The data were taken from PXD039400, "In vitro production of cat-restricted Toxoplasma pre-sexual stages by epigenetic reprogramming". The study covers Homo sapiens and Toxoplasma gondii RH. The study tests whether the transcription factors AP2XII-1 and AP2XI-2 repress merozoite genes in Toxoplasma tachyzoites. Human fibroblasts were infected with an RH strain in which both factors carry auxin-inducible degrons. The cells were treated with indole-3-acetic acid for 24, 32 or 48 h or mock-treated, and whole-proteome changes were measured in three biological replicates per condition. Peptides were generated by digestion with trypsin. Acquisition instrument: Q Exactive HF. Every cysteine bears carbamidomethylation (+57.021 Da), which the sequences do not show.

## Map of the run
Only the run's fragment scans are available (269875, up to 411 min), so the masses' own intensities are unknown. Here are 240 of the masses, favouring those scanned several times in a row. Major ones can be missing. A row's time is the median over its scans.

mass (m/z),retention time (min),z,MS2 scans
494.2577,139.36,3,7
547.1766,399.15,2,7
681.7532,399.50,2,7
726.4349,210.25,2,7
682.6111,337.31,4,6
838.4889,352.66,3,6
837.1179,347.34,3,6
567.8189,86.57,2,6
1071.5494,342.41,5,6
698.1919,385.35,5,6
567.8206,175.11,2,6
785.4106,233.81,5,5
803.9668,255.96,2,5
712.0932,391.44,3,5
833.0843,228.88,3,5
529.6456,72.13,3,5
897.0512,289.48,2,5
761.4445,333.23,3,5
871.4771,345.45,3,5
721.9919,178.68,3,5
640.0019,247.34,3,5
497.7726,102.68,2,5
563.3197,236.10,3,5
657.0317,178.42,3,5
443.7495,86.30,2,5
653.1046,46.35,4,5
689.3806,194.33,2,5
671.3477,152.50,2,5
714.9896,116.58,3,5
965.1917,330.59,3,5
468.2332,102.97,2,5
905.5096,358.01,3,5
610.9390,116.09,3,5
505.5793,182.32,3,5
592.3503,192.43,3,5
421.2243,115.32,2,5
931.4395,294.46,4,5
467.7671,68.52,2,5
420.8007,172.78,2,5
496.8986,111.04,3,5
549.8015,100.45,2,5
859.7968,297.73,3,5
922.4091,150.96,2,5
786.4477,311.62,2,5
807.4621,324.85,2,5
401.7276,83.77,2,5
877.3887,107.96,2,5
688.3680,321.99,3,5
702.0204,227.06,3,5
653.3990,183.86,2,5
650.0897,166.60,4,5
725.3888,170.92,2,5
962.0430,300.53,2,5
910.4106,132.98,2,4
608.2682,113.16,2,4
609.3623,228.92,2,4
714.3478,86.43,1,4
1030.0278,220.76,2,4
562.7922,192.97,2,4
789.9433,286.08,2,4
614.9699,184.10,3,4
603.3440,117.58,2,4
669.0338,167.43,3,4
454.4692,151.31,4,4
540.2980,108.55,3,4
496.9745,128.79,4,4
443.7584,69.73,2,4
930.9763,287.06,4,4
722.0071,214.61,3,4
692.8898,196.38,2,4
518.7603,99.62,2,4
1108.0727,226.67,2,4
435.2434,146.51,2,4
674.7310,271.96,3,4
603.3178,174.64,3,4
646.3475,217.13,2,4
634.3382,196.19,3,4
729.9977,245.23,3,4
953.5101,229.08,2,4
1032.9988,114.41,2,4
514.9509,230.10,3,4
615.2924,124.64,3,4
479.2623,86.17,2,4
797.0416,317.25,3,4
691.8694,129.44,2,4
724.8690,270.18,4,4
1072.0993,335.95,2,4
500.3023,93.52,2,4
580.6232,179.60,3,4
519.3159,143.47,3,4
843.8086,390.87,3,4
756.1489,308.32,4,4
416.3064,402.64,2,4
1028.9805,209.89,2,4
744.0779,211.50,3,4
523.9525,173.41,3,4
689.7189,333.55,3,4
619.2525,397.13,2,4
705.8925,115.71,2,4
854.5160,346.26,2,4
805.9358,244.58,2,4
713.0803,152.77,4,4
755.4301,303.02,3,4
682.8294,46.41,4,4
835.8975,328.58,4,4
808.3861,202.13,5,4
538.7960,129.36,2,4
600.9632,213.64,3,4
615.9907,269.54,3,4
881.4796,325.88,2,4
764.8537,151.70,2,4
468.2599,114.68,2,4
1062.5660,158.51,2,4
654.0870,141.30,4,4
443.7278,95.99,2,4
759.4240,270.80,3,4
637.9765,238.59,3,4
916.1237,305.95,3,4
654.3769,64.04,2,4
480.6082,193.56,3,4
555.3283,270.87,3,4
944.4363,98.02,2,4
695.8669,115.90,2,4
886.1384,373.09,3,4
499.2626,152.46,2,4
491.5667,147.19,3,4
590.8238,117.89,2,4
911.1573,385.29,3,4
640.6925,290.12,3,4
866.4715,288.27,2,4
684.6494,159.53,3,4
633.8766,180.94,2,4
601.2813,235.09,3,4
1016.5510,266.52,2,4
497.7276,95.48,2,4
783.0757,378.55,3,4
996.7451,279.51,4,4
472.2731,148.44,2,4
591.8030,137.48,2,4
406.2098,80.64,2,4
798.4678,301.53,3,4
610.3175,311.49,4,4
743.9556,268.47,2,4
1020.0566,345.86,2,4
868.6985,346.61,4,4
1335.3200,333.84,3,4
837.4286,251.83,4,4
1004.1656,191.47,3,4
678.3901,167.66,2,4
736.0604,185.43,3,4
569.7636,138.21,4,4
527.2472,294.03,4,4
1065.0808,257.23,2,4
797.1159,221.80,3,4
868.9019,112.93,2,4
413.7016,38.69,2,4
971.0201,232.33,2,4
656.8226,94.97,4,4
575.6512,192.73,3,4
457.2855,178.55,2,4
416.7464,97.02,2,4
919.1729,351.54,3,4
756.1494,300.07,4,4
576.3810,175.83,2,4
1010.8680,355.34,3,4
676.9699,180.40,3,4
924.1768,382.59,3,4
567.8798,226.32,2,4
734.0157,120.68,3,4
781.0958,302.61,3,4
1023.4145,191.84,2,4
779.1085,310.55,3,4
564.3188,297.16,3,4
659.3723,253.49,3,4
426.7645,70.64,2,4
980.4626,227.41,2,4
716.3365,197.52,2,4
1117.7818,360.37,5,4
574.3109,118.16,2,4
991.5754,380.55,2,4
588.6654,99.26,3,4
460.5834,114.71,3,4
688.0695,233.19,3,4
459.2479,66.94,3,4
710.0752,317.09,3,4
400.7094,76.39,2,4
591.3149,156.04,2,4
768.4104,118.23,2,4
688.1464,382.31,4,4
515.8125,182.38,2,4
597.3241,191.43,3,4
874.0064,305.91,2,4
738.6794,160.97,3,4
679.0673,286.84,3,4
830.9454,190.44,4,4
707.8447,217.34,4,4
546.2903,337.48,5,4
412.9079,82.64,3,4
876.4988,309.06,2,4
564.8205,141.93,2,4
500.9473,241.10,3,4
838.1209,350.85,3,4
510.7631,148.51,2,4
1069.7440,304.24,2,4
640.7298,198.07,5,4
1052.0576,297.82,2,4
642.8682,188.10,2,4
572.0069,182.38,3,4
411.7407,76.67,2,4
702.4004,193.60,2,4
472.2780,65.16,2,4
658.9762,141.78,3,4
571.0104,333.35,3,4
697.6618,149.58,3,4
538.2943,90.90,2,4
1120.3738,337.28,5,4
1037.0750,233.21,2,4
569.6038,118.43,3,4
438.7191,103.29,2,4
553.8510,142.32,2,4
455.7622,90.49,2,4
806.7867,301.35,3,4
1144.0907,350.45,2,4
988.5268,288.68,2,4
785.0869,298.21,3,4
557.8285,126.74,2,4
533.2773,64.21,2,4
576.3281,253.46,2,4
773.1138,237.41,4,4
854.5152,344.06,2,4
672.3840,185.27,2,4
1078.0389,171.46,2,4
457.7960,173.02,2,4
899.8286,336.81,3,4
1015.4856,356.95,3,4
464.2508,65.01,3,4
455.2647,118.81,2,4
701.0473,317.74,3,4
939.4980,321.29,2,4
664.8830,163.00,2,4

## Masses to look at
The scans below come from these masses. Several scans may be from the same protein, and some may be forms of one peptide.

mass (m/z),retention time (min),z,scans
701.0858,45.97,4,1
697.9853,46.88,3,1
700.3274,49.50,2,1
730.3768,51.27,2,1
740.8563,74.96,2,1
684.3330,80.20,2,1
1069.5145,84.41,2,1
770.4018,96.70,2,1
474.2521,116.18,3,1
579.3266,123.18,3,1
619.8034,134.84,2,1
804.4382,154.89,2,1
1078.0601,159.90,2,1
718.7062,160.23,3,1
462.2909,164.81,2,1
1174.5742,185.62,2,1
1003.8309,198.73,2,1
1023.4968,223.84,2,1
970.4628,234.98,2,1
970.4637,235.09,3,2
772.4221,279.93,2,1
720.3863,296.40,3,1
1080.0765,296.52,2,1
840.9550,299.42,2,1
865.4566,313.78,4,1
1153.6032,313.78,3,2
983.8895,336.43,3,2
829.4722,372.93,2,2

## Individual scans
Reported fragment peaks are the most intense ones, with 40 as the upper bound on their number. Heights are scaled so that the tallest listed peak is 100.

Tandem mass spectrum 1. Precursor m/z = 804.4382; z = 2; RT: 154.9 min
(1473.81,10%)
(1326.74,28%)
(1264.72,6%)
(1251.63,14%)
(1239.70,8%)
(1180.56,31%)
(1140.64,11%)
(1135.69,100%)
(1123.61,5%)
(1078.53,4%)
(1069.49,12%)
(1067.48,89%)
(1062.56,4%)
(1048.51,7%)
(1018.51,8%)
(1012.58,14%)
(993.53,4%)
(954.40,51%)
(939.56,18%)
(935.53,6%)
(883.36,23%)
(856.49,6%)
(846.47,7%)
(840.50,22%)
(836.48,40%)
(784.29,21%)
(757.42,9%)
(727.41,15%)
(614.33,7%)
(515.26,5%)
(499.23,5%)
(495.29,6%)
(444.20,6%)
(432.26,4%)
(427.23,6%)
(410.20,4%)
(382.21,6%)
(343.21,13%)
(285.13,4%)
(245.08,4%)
Assignments:
b_2 245.08
y_3 343.21
y_5 515.26
y_6 614.33
y_7 727.41
y_8 840.50
y_9 939.56
y_11 1135.69
y_12 1264.72
Leading candidate: EDVEPVVIIVGDPAR - 0.99
From: Purine nucleoside phosphorylase (BN1205_050700, A0A125YGH8, Toxoplasma gondii)

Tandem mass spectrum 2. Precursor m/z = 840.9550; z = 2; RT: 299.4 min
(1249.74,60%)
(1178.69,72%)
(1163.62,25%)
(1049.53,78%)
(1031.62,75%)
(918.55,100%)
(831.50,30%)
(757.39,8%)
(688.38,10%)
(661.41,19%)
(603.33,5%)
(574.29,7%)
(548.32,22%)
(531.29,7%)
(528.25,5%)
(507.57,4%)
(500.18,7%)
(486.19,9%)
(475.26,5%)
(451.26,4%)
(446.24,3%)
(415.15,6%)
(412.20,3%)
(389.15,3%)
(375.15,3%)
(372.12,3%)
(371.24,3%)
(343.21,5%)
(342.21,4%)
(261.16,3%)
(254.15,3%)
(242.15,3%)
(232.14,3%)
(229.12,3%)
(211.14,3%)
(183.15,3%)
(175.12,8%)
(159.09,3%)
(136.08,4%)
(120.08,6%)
Assignments:
immonium F 120.08
immonium Y 136.08
y_1 175.12
int. LP-CO 183.15
int. LP 211.14
int. FL 261.16
int. SSEA 375.15
b_4-NH3 415.15
y_3 451.26
b_5-NH3 486.19
y_4-NH3 531.29
y_4 548.32
y_5 661.41
y_7 831.50
y_8 918.55
y_9 1031.62
y_10 1178.69
y_11 1249.74
Leading candidate: QSSEAFLSAVLPYLR - 0.99
From: PHD-finger domain-containing protein (BN1205_065010, A0A0F7V968, Toxoplasma gondii)

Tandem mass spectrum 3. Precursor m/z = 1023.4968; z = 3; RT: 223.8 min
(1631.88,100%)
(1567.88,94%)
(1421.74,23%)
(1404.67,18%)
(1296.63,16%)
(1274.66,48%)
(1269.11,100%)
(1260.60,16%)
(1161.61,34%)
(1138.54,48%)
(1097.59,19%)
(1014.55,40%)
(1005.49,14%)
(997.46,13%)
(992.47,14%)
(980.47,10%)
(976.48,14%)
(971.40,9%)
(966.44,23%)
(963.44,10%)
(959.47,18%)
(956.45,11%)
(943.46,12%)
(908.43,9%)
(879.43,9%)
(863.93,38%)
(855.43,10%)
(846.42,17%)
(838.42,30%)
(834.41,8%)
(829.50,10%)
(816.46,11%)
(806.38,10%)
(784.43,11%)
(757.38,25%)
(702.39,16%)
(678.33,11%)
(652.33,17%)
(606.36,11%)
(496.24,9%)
Assignments:
int. PPALLN 606.36
y_5 652.33
y_6 838.42
y_16++ 966.44
y_8 1138.54
y_22-NH3++ 1260.60
y_22++ 1269.11
b_25++ 1404.67
Leading candidate: ELSTTPPALLNPESNSAAHNWWYLDNK - 0.60
From: GYF domain protein (BN1205_100830, B6K9M4, Toxoplasma gondii), if the peptide is right

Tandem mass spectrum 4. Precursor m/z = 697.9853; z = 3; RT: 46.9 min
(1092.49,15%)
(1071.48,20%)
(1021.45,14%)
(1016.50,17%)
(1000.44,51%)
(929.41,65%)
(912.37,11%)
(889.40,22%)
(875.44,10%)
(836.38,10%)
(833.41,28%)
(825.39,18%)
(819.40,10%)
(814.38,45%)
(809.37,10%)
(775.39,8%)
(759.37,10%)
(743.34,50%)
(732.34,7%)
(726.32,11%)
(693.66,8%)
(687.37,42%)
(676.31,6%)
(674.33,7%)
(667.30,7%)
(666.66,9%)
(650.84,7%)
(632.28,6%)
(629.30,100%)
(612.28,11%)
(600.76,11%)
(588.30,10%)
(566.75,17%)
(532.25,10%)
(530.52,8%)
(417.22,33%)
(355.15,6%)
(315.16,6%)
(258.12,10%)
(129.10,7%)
Assignments:
y_6++ 315.16
y_4 417.22
y_5 532.25
b_6 588.30
y_6-NH3 612.28
y_6 629.30
b_7 687.37
y_7-NH3 726.32
b_15++ 732.34
y_7 743.34
y_8 814.38
y_9-NH3 912.37
y_9 929.41
y_10 1000.44
b_10 1021.45
y_11 1071.48
b_11 1092.49
Leading candidate: KESVSGVSSCAADANPDAGNR - 0.99
From: PHD-finger domain-containing protein (BN1205_065010, A0A0F7V968, Toxoplasma gondii)

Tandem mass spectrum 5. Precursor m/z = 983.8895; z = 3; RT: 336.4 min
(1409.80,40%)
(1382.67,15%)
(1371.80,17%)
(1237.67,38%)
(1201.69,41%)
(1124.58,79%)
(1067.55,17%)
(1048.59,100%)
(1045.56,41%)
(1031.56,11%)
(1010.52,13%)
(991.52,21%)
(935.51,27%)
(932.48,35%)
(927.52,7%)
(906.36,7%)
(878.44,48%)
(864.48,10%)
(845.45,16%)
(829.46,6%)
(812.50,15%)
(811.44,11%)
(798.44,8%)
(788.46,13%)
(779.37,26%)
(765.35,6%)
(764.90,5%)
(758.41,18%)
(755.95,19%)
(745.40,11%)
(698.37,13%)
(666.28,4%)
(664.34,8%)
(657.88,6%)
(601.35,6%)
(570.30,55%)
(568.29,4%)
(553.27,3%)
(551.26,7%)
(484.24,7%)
Assignments:
y_6-NH3 553.27
y_6 570.30
y_7 698.37
y_8 811.44
b_9 864.48
b_10 935.51
y_10 1010.52
b_11 1048.59
y_11 1067.55
y_12 1124.58
y_13 1237.67
b_14 1371.80
Leading candidate: HPFALLGGAALPLLGGGGLLGGQALQPGGPSR - 0.90
From: GYF domain protein (BN1205_100830, B6K9M4, Toxoplasma gondii)

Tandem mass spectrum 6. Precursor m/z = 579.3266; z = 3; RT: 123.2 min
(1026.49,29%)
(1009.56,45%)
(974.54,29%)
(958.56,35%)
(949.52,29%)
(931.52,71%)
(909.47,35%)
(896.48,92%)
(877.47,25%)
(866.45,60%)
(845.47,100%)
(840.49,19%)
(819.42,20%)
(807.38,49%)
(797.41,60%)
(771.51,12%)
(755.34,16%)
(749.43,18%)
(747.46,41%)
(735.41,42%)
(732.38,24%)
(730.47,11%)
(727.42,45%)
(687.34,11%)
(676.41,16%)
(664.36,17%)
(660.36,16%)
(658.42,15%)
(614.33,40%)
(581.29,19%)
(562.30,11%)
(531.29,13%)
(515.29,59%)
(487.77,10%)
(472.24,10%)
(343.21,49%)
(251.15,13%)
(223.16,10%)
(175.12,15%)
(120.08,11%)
Compared with scan 1, this peptide measures about 128.10 Da heavier. Shared peaks include scan 1's y_3, y_6, y_7 and y_8.
Assignments:
y_1 175.12
y_3 343.21
b_4 472.24
y_6 614.33
y_7 727.42
b_7 797.41
y_8 840.49
b_8 896.48
b_9 1009.56
Leading candidate: KEDVEPVVIIVGDPAR - 0.90
From: Purine nucleoside phosphorylase (BN1205_050700, A0A125YGH8, Toxoplasma gondii)

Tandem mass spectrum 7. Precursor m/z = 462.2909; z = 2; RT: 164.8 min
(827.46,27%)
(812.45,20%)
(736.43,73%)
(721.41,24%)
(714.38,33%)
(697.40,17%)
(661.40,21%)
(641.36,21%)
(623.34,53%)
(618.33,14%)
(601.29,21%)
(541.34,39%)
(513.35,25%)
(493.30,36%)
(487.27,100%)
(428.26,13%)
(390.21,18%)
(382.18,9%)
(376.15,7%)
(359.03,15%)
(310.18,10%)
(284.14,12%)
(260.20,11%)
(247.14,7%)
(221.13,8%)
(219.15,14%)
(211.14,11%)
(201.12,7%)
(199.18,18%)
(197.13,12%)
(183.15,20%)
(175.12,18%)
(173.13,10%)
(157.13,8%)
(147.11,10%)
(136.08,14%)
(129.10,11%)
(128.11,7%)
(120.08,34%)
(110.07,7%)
Assignments:
y_1-H2O 129.10
y_1 147.11
a_2 199.18
y_3 390.21
y_4 487.27
y_6 697.40
Leading candidate: LIPLPWGK - 0.95
From: PHD-finger domain-containing protein (BN1205_065010, A0A0F7V968, Toxoplasma gondii)

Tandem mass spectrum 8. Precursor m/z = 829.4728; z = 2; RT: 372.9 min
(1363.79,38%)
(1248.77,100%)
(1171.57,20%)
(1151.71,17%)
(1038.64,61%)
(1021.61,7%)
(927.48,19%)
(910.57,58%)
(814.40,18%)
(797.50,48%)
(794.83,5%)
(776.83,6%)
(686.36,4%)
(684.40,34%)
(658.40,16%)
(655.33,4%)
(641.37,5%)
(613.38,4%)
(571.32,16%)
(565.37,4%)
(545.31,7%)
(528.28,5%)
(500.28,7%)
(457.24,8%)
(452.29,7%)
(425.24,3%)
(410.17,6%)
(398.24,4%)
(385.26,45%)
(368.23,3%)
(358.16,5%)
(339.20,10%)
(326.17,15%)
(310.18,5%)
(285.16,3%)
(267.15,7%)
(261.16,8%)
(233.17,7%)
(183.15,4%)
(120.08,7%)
Assignments:
immonium F 120.08
a_2 267.15
int. DPL 326.17
int. PLQ 339.20
y_3-NH3 368.23
y_3 385.26
b_3 410.17
int. PLQL 452.29
y_4 500.28
int. PLQLL 565.37
y_5 571.32
y_6 684.40
y_7 797.50
y_8 910.57
y_9-NH3 1021.61
y_9 1038.64
y_10 1151.71
y_11 1248.77
y_12 1363.79
Leading candidate: FFDPLQLLIADPIR - 0.99
From: PHD-finger domain-containing protein (BN1205_065010, A0A0F7V968, Toxoplasma gondii)
Probably co-isolated: IFVANLPLDVTENELEDLFYK, 3+, precursor 828.10. Ions: b_2 261.16, y_2 310.18, y_3 457.24, b_5 545.31, b_6 658.40, y_6 814.40, y_7 927.48

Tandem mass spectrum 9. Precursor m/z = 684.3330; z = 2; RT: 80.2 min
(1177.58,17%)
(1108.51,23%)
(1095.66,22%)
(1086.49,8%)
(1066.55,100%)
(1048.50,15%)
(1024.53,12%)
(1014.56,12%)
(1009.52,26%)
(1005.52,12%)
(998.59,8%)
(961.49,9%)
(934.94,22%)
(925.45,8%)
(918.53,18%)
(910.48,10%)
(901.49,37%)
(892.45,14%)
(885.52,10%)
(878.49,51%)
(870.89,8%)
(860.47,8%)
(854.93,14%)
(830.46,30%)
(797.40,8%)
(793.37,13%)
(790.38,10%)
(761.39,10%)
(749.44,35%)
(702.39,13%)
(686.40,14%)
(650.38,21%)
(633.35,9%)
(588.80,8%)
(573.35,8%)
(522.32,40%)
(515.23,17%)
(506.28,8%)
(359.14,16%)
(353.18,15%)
Assignments:
b_3 359.14
y_4 522.32
y_10-H2O++ 588.80
y_5-NH3 633.35
y_5 650.38
y_6 749.44
y_7 878.49
y_8 1009.52
y_9 1066.55
y_10-NH3 1177.58
Leading candidate: [Acetyl]-MQGMEVQPHIR - 0.99
From: Purine nucleoside phosphorylase (BN1205_050700, A0A125YGH8, Toxoplasma gondii)

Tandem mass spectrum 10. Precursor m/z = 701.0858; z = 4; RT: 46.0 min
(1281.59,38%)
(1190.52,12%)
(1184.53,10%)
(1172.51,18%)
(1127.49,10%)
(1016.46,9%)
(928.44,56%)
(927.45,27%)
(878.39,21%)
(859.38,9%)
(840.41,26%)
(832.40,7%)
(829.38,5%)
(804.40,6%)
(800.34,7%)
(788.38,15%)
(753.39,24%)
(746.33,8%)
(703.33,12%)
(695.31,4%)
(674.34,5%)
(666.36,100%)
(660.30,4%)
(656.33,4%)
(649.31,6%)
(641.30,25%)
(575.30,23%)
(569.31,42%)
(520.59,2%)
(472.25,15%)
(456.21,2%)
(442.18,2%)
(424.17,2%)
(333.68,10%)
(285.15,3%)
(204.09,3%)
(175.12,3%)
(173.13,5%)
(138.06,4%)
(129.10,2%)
Assignments:
y_1 175.12
y_5++ 285.15
y_6++ 333.68
y_4 472.25
y_5 569.31
int. PPKHD 575.30
y_12++ 641.30
b_7-H2O 656.33
y_6 666.36
b_7 674.34
y_7 753.39
b_8 788.38
y_8 840.41
y_9 927.45
y_17++ 928.44
b_20-NH3++ 1016.46
y_11 1184.53
y_12 1281.59
Leading candidate: LPSSSTTNASPPKHDPPCSSSPPPAER - 0.90
From: PHD-finger domain-containing protein (BN1205_065010, A0A0F7V968, Toxoplasma gondii)

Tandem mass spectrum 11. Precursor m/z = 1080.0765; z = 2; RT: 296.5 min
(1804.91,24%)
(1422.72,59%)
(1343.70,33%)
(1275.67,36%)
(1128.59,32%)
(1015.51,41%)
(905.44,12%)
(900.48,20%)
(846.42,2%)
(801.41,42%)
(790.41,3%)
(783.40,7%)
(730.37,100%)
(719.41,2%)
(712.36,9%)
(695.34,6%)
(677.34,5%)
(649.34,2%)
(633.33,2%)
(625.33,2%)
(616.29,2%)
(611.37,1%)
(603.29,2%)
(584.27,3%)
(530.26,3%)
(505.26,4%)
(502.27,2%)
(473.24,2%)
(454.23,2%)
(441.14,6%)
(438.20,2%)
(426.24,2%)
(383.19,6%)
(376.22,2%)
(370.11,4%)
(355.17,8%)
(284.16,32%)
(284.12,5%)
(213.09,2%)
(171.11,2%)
Assignments:
b_2 171.11
int. PD 213.09
int. APD 284.12
y_3 376.22
int. PDAV 383.19
y_4 505.26
int. PDAVF 530.26
int. PQETQ 584.27
y_5-NH3 616.29
y_5 633.33
int. PDAVFF 677.34
y_6-H2O 712.36
b_8-H2O 719.41
y_6 730.37
y_7-H2O 783.40
y_7 801.41
y_8 900.48
y_9 1015.51
y_10 1128.59
y_11 1275.67
y_12 1422.72
y_16 1804.91
Leading candidate: GLLAPDAVFFLDVAPQETQK - 0.99
From: dTMP kinase (BN1205_050860, B9Q3B9, Toxoplasma gondii)

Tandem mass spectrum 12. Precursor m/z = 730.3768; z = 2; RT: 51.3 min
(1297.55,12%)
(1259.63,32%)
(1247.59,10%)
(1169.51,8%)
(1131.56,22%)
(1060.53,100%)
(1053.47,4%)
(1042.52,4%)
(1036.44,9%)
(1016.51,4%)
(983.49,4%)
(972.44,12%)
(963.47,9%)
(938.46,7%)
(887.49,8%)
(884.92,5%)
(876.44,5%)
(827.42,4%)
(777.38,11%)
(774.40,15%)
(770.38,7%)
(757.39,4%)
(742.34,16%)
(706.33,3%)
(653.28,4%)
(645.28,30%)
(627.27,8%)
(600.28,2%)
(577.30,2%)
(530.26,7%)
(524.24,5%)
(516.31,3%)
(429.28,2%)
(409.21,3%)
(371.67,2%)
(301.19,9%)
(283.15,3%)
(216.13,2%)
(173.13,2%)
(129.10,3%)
Assignments:
a_2 173.13
y_5 577.30
y_6 706.33
y_7 777.38
y_8 876.44
y_9 963.47
y_10-H2O 1042.52
y_10 1060.53
y_11 1131.56
y_13 1259.63
Leading candidate: TVGAAPSVAETEATR - 0.99
From: dTMP kinase (BN1205_050860, B9Q3B9, Toxoplasma gondii)

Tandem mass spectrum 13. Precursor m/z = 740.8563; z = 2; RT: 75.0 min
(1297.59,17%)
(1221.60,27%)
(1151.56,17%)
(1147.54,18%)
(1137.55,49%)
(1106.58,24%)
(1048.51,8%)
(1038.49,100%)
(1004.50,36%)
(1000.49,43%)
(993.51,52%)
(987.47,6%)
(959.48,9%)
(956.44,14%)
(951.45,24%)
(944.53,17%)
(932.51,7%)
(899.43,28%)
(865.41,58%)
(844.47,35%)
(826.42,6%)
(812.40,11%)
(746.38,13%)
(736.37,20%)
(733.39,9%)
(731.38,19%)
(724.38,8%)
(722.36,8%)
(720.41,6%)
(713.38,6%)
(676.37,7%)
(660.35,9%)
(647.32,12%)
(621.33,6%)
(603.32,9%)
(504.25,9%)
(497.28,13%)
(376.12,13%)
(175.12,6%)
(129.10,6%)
Assignments:
y_1 175.12
y_4 504.25
y_5 603.32
y_6 731.38
y_7 844.47
y_8-NH3 987.47
y_8 1004.50
y_9 1151.56
Leading candidate: EEAFCLQVSQNR - 0.90
From: PHD-finger domain-containing protein (BN1205_065010, A0A0F7V968, Toxoplasma gondii)

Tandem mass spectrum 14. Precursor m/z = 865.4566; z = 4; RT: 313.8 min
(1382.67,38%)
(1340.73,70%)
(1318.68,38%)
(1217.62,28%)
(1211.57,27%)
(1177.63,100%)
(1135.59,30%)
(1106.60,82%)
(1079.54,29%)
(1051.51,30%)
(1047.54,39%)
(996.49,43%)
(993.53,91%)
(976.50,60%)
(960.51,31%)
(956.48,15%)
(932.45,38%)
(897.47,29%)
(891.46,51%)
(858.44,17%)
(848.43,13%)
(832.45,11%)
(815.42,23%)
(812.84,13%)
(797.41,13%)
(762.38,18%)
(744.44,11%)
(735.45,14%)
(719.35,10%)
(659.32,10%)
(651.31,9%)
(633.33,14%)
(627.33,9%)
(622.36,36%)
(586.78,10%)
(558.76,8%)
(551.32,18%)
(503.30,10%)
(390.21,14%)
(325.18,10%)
Assignments:
y_5 551.32
y_6 622.36
y_7 735.45
y_9-NH3 976.50
y_9 993.53
y_10 1106.60
y_11 1177.63
Leading candidate: VVYDSQPITVISHGIGCPGTSIAIEELAYLGAK - 0.60
From: Purine nucleoside phosphorylase (BN1205_050700, A0A125YGH8, Toxoplasma gondii), if the peptide is right
Probably co-isolated: GTLMELGISPIVTSGM[Oxidation]VM[Oxidation]QLLAGSR, 3+, precursor 865.12. Ions: y_4 390.21, y_5 503.30, y_7 744.44, y_8 891.46, y_13 1382.67

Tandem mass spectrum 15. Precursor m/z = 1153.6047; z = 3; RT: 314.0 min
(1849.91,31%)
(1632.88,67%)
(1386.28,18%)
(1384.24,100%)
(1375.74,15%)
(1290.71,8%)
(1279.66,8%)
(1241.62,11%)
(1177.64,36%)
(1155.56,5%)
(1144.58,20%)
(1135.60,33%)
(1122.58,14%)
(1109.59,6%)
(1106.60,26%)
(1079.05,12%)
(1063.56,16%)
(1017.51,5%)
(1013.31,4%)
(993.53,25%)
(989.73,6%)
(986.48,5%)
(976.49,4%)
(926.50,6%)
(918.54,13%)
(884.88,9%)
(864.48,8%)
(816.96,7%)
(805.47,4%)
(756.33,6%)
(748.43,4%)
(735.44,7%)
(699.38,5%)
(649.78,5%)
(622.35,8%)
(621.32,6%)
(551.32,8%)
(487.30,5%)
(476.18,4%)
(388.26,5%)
Assignments:
y_4 388.26
y_5 551.32
y_6 622.35
y_7 735.44
y_16++ 816.96
y_8 864.48
y_9-NH3 976.49
b_9-NH3 986.48
y_9 993.53
y_21++ 1079.05
y_10 1106.60
y_22++ 1122.58
y_11 1177.64
y_12 1290.71
y_27-NH3++ 1375.74
y_27++ 1384.24
y_16 1632.88
y_18 1849.91
Leading candidate: VVYDSQPITVISHGIGCPGTSIAIEELAYLGAK - 0.90
From: Purine nucleoside phosphorylase (BN1205_050700, A0A125YGH8, Toxoplasma gondii)

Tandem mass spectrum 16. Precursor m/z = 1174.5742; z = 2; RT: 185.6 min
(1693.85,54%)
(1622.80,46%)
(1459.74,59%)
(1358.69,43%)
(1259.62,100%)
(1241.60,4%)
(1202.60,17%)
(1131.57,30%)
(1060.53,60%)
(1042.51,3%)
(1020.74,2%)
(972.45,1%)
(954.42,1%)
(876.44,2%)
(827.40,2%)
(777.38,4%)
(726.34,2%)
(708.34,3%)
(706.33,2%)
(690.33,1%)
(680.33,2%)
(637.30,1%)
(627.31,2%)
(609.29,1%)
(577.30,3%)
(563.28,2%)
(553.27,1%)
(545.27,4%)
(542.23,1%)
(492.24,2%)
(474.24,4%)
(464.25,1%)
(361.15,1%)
Against scan 12, this peptide measures about 888.39 Da heavier. Recurring here: that scan's y_5, y_6, y_7, y_8, y_10, y_11 and y_13.
Assignments:
b_5 542.23
y_5 577.30
b_6-H2O 637.30
y_6 706.33
b_7-H2O 708.34
b_7 726.34
y_7 777.38
y_8 876.44
b_9-H2O 972.45
y_10-H2O 1042.51
y_10 1060.53
y_11 1131.57
y_12 1202.60
y_13-H2O 1241.60
y_13 1259.62
y_14 1358.69
y_15 1459.74
y_16 1622.80
y_17 1693.85
Leading candidate: YSFSGIAYTVGAAPSVAETEATR - 0.99
From: dTMP kinase (BN1205_050860, B9Q3B9, Toxoplasma gondii)

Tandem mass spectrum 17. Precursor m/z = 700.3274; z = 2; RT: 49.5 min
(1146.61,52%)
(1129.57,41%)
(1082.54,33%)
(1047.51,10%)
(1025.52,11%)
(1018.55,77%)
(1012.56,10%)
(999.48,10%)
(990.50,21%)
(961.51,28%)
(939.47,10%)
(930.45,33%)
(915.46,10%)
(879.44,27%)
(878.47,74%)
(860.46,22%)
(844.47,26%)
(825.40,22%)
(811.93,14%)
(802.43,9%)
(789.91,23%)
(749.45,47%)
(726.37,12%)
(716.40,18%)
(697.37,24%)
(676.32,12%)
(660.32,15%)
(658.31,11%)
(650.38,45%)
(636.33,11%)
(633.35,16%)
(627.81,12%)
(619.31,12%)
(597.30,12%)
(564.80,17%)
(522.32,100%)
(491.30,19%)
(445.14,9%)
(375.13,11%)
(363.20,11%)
Compared with scan 9, this peptide measures about 31.99 Da heavier. Shared peaks include that scan's y_4, y_5, y_6 and y_7.
Assignments:
b_3 375.13
y_4 522.32
y_5-NH3 633.35
y_5 650.38
y_6 749.45
y_7-H2O 860.46
y_7 878.47
y_9-CH4SO 1018.55
y_8 1025.52
y_9 1082.54
y_10-CH4SO 1146.61
Leading candidate: [Acetyl]-M[Oxidation]QGM[Oxidation]EVQPHIR - 0.99
From: Purine nucleoside phosphorylase (BN1205_050700, A0A125YGH8, Toxoplasma gondii)

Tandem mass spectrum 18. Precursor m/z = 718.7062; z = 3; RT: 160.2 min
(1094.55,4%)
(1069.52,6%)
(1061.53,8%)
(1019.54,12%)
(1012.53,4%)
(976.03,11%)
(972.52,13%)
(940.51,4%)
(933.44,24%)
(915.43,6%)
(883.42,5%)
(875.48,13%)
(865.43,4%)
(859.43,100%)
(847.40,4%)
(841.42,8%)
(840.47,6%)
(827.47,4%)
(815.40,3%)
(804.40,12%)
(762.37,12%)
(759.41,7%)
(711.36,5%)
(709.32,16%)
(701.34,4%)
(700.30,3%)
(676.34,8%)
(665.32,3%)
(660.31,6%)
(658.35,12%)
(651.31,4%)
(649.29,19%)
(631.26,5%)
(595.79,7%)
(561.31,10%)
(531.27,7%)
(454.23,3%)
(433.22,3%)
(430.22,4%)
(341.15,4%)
Assignments:
int. QPD 341.15
y_9++ 430.22
int. PDQL 454.23
y_7 649.29
y_8 762.37
y_9-H2O 841.42
y_9 859.43
y_10 972.52
b_10 1069.52
Leading candidate: SVIEATQPDQLLPLGSTGDGR - 0.90
From: dTMP kinase (BN1205_050860, B9Q3B9, Toxoplasma gondii)

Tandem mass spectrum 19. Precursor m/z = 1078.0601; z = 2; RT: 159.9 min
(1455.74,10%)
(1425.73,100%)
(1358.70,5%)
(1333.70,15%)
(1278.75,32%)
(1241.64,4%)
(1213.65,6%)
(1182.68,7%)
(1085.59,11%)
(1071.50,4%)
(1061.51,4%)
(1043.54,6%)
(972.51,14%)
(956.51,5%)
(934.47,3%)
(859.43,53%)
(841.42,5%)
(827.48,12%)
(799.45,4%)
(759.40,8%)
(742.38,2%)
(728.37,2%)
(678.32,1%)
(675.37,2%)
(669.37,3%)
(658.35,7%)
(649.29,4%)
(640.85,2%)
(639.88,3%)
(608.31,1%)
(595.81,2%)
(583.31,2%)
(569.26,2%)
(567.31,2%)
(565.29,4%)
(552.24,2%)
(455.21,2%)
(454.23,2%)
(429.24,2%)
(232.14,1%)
Assignments:
y_2 232.14
b_4 429.24
int. PDQL 454.23
b_6-H2O 583.31
y_7 649.29
y_9-H2O 841.42
y_9 859.43
y_10 972.51
y_11 1085.59
y_12 1213.65
y_14 1425.73
Leading candidate: SVIEATQPDQLLPLGSTGDGR isolated at M+1 - 0.90
From: dTMP kinase (BN1205_050860, B9Q3B9, Toxoplasma gondii)

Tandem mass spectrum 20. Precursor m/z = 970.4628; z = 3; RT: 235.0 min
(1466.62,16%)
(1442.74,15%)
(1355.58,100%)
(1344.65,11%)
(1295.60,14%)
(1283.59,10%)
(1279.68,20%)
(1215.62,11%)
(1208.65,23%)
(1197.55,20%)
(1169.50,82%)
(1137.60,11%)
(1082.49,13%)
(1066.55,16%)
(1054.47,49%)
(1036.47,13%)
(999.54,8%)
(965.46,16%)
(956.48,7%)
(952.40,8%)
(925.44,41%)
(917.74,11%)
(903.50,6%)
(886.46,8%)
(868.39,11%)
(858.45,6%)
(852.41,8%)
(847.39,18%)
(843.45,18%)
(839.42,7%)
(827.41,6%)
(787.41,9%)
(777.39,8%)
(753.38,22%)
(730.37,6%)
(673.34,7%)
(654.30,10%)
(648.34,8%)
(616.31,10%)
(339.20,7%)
Assignments:
int. PLQ 339.20
b_7 673.34
y_7 753.38
y_15++ 847.39
y_9 925.44
y_10-H2O 1036.47
y_10 1054.47
y_11 1169.50
b_13 1215.62
y_24++ 1283.59
y_12 1355.58
y_13-NH3 1466.62
Leading candidate: GIATCGILAVDGSPLQWDEGDYDATGVK isolated at M+1 - 0.90
From: Purine nucleoside phosphorylase (BN1205_050700, A0A125YGH8, Toxoplasma gondii)

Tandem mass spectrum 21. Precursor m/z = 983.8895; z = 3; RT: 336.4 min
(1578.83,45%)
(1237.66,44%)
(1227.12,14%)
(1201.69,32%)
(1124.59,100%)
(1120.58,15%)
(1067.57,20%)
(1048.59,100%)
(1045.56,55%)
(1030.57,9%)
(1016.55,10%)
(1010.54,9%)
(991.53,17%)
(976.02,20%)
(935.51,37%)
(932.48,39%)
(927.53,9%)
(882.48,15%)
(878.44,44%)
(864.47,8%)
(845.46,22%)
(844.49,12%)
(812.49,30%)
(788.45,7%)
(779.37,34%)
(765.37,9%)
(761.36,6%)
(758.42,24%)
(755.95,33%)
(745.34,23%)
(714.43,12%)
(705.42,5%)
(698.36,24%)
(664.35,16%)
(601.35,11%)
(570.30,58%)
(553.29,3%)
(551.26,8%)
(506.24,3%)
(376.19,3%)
The same precursor as scan 5 and at about the same time. The peaks in common include scan 5's b_10, b_11, y_6, y_7, y_10, y_11, y_12 and y_13.
Assignments:
y_6 570.30
y_7 698.36
b_9 864.47
y_9 882.48
b_10 935.51
y_10 1010.54
b_11-H2O 1030.57
b_11 1048.59
y_11 1067.57
y_12 1124.59
y_13 1237.66
y_18 1578.83
Leading candidate: HPFALLGGAALPLLGGGGLLGGQALQPGGPSR - 0.90
From: GYF domain protein (BN1205_100830, B6K9M4, Toxoplasma gondii)

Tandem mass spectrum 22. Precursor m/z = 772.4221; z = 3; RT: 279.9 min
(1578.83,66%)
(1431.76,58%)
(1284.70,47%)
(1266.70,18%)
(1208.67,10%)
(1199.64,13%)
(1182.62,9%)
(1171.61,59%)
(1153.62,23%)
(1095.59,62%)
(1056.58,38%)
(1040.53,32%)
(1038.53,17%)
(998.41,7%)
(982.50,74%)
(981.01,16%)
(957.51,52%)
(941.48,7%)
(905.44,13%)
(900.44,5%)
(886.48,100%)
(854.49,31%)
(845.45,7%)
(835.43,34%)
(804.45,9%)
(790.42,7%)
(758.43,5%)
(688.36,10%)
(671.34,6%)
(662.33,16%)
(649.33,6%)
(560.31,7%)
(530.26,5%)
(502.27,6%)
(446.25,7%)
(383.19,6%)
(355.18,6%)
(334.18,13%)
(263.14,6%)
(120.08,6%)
Compared with scan 11, the neutral mass is about 156.11 Da heavier. Moved by the same mass: scan 11's y_6 to 886.48 (y_7 here), y_7 to 957.51 (y_8 here), y_8 to 1056.58 (y_9 here), y_9 to 1171.61 (y_10 here), y_10 to 1284.70 (y_11 here).
Assignments:
immonium F 120.08
int. PDAVF 530.26
y_7 886.48
y_8 957.51
y_17++ 981.01
y_9 1056.58
y_10 1171.61
y_11 1284.70
y_12 1431.76
y_13 1578.83
Leading candidate: GLLAPDAVFFLDVAPQETQKR - 0.90
From: dTMP kinase (BN1205_050860, B9Q3B9, Toxoplasma gondii)

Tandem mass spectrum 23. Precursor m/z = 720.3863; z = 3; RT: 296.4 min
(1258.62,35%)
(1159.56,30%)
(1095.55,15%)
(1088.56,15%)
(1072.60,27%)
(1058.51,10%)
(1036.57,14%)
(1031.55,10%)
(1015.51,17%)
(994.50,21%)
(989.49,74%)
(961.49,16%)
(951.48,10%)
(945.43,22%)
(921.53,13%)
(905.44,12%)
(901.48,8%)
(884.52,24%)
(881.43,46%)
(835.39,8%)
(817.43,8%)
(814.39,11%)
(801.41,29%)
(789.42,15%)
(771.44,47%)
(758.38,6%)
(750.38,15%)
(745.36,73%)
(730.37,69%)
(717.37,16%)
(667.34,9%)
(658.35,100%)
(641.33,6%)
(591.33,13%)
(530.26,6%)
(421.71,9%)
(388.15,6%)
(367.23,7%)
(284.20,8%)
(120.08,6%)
The same neutral mass as scan 11, at another charge and at about the same time. Recurring here: scan 11's y_6, y_7 and y_9.
Assignments:
immonium F 120.08
b_3 284.20
y_6 730.37
y_7 801.41
y_9 1015.51
b_10 1031.55
y_11-NH3 1258.62
Leading candidate: GLLAPDAVFFLDVAPQETQK - 0.90
From: dTMP kinase (BN1205_050860, B9Q3B9, Toxoplasma gondii)

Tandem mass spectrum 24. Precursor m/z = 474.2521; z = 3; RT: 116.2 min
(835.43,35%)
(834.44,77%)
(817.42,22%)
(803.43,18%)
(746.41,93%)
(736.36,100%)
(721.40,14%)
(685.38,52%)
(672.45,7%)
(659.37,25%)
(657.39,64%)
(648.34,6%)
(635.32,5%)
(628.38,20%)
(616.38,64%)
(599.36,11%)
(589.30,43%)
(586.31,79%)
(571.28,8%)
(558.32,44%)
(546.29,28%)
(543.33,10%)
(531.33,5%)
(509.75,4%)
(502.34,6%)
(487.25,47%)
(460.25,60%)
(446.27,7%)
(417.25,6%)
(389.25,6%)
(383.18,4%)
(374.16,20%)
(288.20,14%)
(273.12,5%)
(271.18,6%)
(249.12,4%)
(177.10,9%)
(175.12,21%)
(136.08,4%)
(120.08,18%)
Assignments:
immonium F 120.08
y_1 175.12
y_2-NH3 273.12
b_3 374.16
y_4 460.25
b_4 487.25
a_5 558.32
y_5-H2O 571.28
b_5 586.31
y_5 589.30
a_6 657.39
b_6 685.38
y_6 736.36
y_7-H2O 817.42
y_7 835.43
Leading candidate: RGCLVVFEGIDR - 0.99
From: dTMP kinase (BN1205_050860, B9Q3B9, Toxoplasma gondii)

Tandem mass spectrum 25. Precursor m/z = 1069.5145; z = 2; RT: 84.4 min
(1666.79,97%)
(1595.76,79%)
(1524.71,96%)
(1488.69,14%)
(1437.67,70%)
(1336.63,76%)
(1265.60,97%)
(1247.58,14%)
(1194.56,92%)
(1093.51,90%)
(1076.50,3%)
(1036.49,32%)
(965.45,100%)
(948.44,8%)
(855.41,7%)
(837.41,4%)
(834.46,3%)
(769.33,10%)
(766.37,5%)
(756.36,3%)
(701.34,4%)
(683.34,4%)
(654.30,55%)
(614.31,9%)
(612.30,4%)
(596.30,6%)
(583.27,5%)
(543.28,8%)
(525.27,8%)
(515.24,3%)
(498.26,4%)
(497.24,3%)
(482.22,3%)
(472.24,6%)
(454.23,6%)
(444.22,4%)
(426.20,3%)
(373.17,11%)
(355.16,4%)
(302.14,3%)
Assignments:
b_3 302.14
b_4-H2O 355.16
b_4 373.17
b_5-H2O 454.23
b_5 472.24
y_3 482.22
b_6-H2O 525.27
b_6 543.28
y_4 583.27
b_7-H2O 596.30
b_7 614.31
y_5 654.30
b_8-H2O 683.34
b_8 701.34
y_6 769.33
y_8 965.45
y_9 1036.49
y_10 1093.51
y_11 1194.56
y_12-H2O 1247.58
y_12 1265.60
y_13 1336.63
y_14 1437.67
y_15 1524.71
y_16 1595.76
y_17 1666.79
Leading candidate: TAEAVAASTAATGAPVDATFCR - 0.99
From: dTMP kinase (BN1205_050860, B9Q3B9, Toxoplasma gondii)

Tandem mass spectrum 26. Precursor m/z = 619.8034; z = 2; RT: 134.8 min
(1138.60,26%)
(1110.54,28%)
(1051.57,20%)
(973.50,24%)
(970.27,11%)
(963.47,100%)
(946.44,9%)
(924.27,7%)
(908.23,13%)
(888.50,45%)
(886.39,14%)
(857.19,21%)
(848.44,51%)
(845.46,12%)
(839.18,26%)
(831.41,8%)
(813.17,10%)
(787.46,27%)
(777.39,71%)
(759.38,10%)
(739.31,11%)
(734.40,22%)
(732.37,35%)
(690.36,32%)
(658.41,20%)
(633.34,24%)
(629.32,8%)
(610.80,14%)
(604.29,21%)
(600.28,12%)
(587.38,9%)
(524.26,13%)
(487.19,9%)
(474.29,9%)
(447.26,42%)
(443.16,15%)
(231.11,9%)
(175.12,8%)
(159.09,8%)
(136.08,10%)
Assignments:
immonium Y 136.08
immonium W 159.09
y_1 175.12
b_4-H2O 487.19
y_3 524.26
b_5-H2O 600.28
y_4-NH3 604.29
precursor-H2O++ 610.80
y_5 734.40
y_6-NH3 831.41
y_6 848.44
y_7-NH3 946.44
y_7 963.47
y_8 1110.54
Leading candidate: QFDNLPYWR - 0.99
From: dTMP kinase (BN1205_050860, B9Q3B9, Toxoplasma gondii)
Probably co-isolated: VSYTEAIDVLK, 2+, precursor 619.34. Ions: y_4 474.29, y_5 587.38, y_6 658.41, y_7 787.46, y_8 888.50, y_9 1051.57, y_10 1138.60

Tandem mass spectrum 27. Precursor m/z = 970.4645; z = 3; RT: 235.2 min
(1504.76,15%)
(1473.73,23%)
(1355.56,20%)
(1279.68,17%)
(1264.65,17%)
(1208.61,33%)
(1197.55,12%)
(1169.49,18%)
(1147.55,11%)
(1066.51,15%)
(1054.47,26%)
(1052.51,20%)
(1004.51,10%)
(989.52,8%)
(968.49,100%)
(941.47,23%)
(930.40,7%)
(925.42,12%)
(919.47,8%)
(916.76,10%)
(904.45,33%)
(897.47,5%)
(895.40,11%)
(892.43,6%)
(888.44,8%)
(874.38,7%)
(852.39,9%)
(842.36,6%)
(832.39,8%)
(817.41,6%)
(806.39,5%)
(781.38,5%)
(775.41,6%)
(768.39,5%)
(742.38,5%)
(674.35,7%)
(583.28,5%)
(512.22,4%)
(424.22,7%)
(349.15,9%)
Assignments:
y_9 925.42
y_10 1054.47
y_11 1169.49
y_12 1355.56
Leading candidate: GIATCGILAVDGSPLQWDEGDYDATGVK isolated at M+1 - 0.60
From: Purine nucleoside phosphorylase (BN1205_050700, A0A125YGH8, Toxoplasma gondii), if the peptide is right

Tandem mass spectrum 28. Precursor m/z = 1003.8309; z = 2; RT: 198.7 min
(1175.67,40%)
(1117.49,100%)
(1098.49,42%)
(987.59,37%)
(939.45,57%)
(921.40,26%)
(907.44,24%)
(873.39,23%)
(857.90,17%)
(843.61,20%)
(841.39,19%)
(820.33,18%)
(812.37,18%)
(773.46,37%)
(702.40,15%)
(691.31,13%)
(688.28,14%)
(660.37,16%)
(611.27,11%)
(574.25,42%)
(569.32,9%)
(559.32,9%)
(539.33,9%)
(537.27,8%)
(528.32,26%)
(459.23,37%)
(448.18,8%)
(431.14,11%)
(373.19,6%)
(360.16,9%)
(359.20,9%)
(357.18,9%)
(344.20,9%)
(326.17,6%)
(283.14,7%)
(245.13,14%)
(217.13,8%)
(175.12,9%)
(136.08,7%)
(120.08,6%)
Assignments: none
Leading candidate: unidentified

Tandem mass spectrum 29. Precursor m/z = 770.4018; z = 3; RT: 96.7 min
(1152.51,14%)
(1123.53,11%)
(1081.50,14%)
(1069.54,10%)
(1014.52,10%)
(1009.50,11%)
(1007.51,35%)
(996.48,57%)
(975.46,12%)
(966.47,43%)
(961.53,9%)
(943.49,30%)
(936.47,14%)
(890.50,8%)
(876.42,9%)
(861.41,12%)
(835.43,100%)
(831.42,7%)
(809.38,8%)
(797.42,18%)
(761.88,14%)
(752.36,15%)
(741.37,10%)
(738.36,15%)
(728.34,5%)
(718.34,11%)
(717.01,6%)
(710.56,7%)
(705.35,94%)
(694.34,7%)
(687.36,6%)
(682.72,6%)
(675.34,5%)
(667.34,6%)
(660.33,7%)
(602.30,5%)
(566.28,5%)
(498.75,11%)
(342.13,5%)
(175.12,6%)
Assignments:
y_1 175.12
int. PED 342.13
y_4 566.28
y_5 667.34
b_13++ 687.36
y_6 738.36
y_7 835.43
b_8 890.50
y_8 936.47
b_9 961.53
y_9 1007.51
Leading candidate: EKHPVSLVAPEDATPATDYIR - 0.90
From: PHD-finger domain-containing protein (BN1205_065010, A0A0F7V968, Toxoplasma gondii)

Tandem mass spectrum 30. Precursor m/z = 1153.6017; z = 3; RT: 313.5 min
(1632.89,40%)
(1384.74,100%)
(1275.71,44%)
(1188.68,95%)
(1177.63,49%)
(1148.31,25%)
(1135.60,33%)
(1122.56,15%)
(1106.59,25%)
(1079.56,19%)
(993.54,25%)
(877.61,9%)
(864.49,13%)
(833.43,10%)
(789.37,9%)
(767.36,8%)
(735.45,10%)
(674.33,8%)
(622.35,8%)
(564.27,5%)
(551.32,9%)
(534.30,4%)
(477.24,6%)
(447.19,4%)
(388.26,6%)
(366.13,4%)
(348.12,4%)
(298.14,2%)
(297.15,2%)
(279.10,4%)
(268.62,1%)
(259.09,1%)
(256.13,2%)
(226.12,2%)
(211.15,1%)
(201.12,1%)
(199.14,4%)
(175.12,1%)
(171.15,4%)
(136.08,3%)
Same precursor as scan 15. The peaks in common include that scan's y_6, y_7, y_8, y_9, y_10, y_11, y_16 and y_22++.
Assignments:
immonium Y 136.08
a_2 171.15
b_2 199.14
y_2-NH3 201.12
int. PGT 256.13
int. YDS-H2O 348.12
int. YDS 366.13
y_4 388.26
b_4 477.24
y_5-NH3 534.30
y_5 551.32
b_5 564.27
y_6 622.35
b_6-H2O 674.33
y_7 735.45
b_7 789.37
y_8 864.49
y_9 993.54
y_10 1106.59
y_22++ 1122.56
y_11 1177.63
y_16 1632.89
Leading candidate: VVYDSQPITVISHGIGCPGTSIAIEELAYLGAK - 0.90
From: Purine nucleoside phosphorylase (BN1205_050700, A0A125YGH8, Toxoplasma gondii)

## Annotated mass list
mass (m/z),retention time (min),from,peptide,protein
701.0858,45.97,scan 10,LPSSSTTNASPPKHDPPCSSSPPPAER,PHD-finger domain-containing protein (A0A0F7V968)
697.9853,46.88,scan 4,KESVSGVSSCAADANPDAGNR,PHD-finger domain-containing protein (A0A0F7V968)
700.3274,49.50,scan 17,[Acetyl]-M[Oxidation]QGM[Oxidation]EVQPHIR,Purine nucleoside phosphorylase (A0A125YGH8)
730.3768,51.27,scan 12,TVGAAPSVAETEATR,dTMP kinase (B9Q3B9)
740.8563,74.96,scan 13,EEAFCLQVSQNR,PHD-finger domain-containing protein (A0A0F7V968)
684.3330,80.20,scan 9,[Acetyl]-MQGMEVQPHIR,Purine nucleoside phosphorylase (A0A125YGH8)
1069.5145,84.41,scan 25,TAEAVAASTAATGAPVDATFCR,dTMP kinase (B9Q3B9)
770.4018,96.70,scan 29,EKHPVSLVAPEDATPATDYIR,PHD-finger domain-containing protein (A0A0F7V968)
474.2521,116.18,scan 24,RGCLVVFEGIDR,dTMP kinase (B9Q3B9)
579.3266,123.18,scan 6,KEDVEPVVIIVGDPAR,Purine nucleoside phosphorylase (A0A125YGH8)
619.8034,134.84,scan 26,QFDNLPYWR,dTMP kinase (B9Q3B9)
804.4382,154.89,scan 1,EDVEPVVIIVGDPAR,Purine nucleoside phosphorylase (A0A125YGH8)
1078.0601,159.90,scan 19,SVIEATQPDQLLPLGSTGDGR isolated at M+1,dTMP kinase (B9Q3B9)
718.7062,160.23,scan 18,SVIEATQPDQLLPLGSTGDGR,dTMP kinase (B9Q3B9)
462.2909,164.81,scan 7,LIPLPWGK,PHD-finger domain-containing protein (A0A0F7V968)
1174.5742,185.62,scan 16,YSFSGIAYTVGAAPSVAETEATR,dTMP kinase (B9Q3B9)
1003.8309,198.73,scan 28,unknown,-
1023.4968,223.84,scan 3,ELSTTPPALLNPESNSAAHNWWYLDNK (uncertain),"GYF domain protein (B6K9M4), if the peptide is right"
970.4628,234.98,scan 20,GIATCGILAVDGSPLQWDEGDYDATGVK isolated at M+1,Purine nucleoside phosphorylase (A0A125YGH8)
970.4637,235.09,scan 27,GIATCGILAVDGSPLQWDEGDYDATGVK isolated at M+1 (uncertain),"Purine nucleoside phosphorylase (A0A125YGH8), if the peptide is right"
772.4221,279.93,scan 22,GLLAPDAVFFLDVAPQETQKR,dTMP kinase (B9Q3B9)
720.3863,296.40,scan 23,GLLAPDAVFFLDVAPQETQK,dTMP kinase (B9Q3B9)
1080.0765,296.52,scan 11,GLLAPDAVFFLDVAPQETQK,dTMP kinase (B9Q3B9)
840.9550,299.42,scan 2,QSSEAFLSAVLPYLR,PHD-finger domain-containing protein (A0A0F7V968)
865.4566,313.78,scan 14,VVYDSQPITVISHGIGCPGTSIAIEELAYLGAK (uncertain),"Purine nucleoside phosphorylase (A0A125YGH8), if the peptide is right"
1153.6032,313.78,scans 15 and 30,VVYDSQPITVISHGIGCPGTSIAIEELAYLGAK,Purine nucleoside phosphorylase (A0A125YGH8)
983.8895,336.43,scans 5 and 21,HPFALLGGAALPLLGGGGLLGGQALQPGGPSR,GYF domain protein (B6K9M4)
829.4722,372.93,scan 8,FFDPLQLLIADPIR,PHD-finger domain-containing protein (A0A0F7V968)

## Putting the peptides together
- Scans 1, 6, 9, 15, 17, 20 and 30: 5 peptides of Purine nucleoside phosphorylase (BN1205_050700, A0A125YGH8, Toxoplasma gondii). These scans cover residues 84-94, 97-112, 137-169 and 280-307 of its 330 residues. Scans 14 and 27 may belong here too.
- Scans 2, 4, 7, 8, 10, 13 and 29: 7 peptides of PHD-finger domain-containing protein (BN1205_065010, A0A0F7V968, Toxoplasma gondii). These scans cover residues 71-85, 689-700, 1324-1350, 1985-1992, 2892-2912, 4191-4211 and 4960-4973 of its 5660 residues.
- Scans 11, 12, 16, 18, 19, 22, 23, 24, 25 and 26: 8 peptides of dTMP kinase (BN1205_050860, B9Q3B9, Toxoplasma gondii). These scans cover residues 8-19, 110-132, 146-167, 172-192, 215-223 and 245-265 of its 273 residues.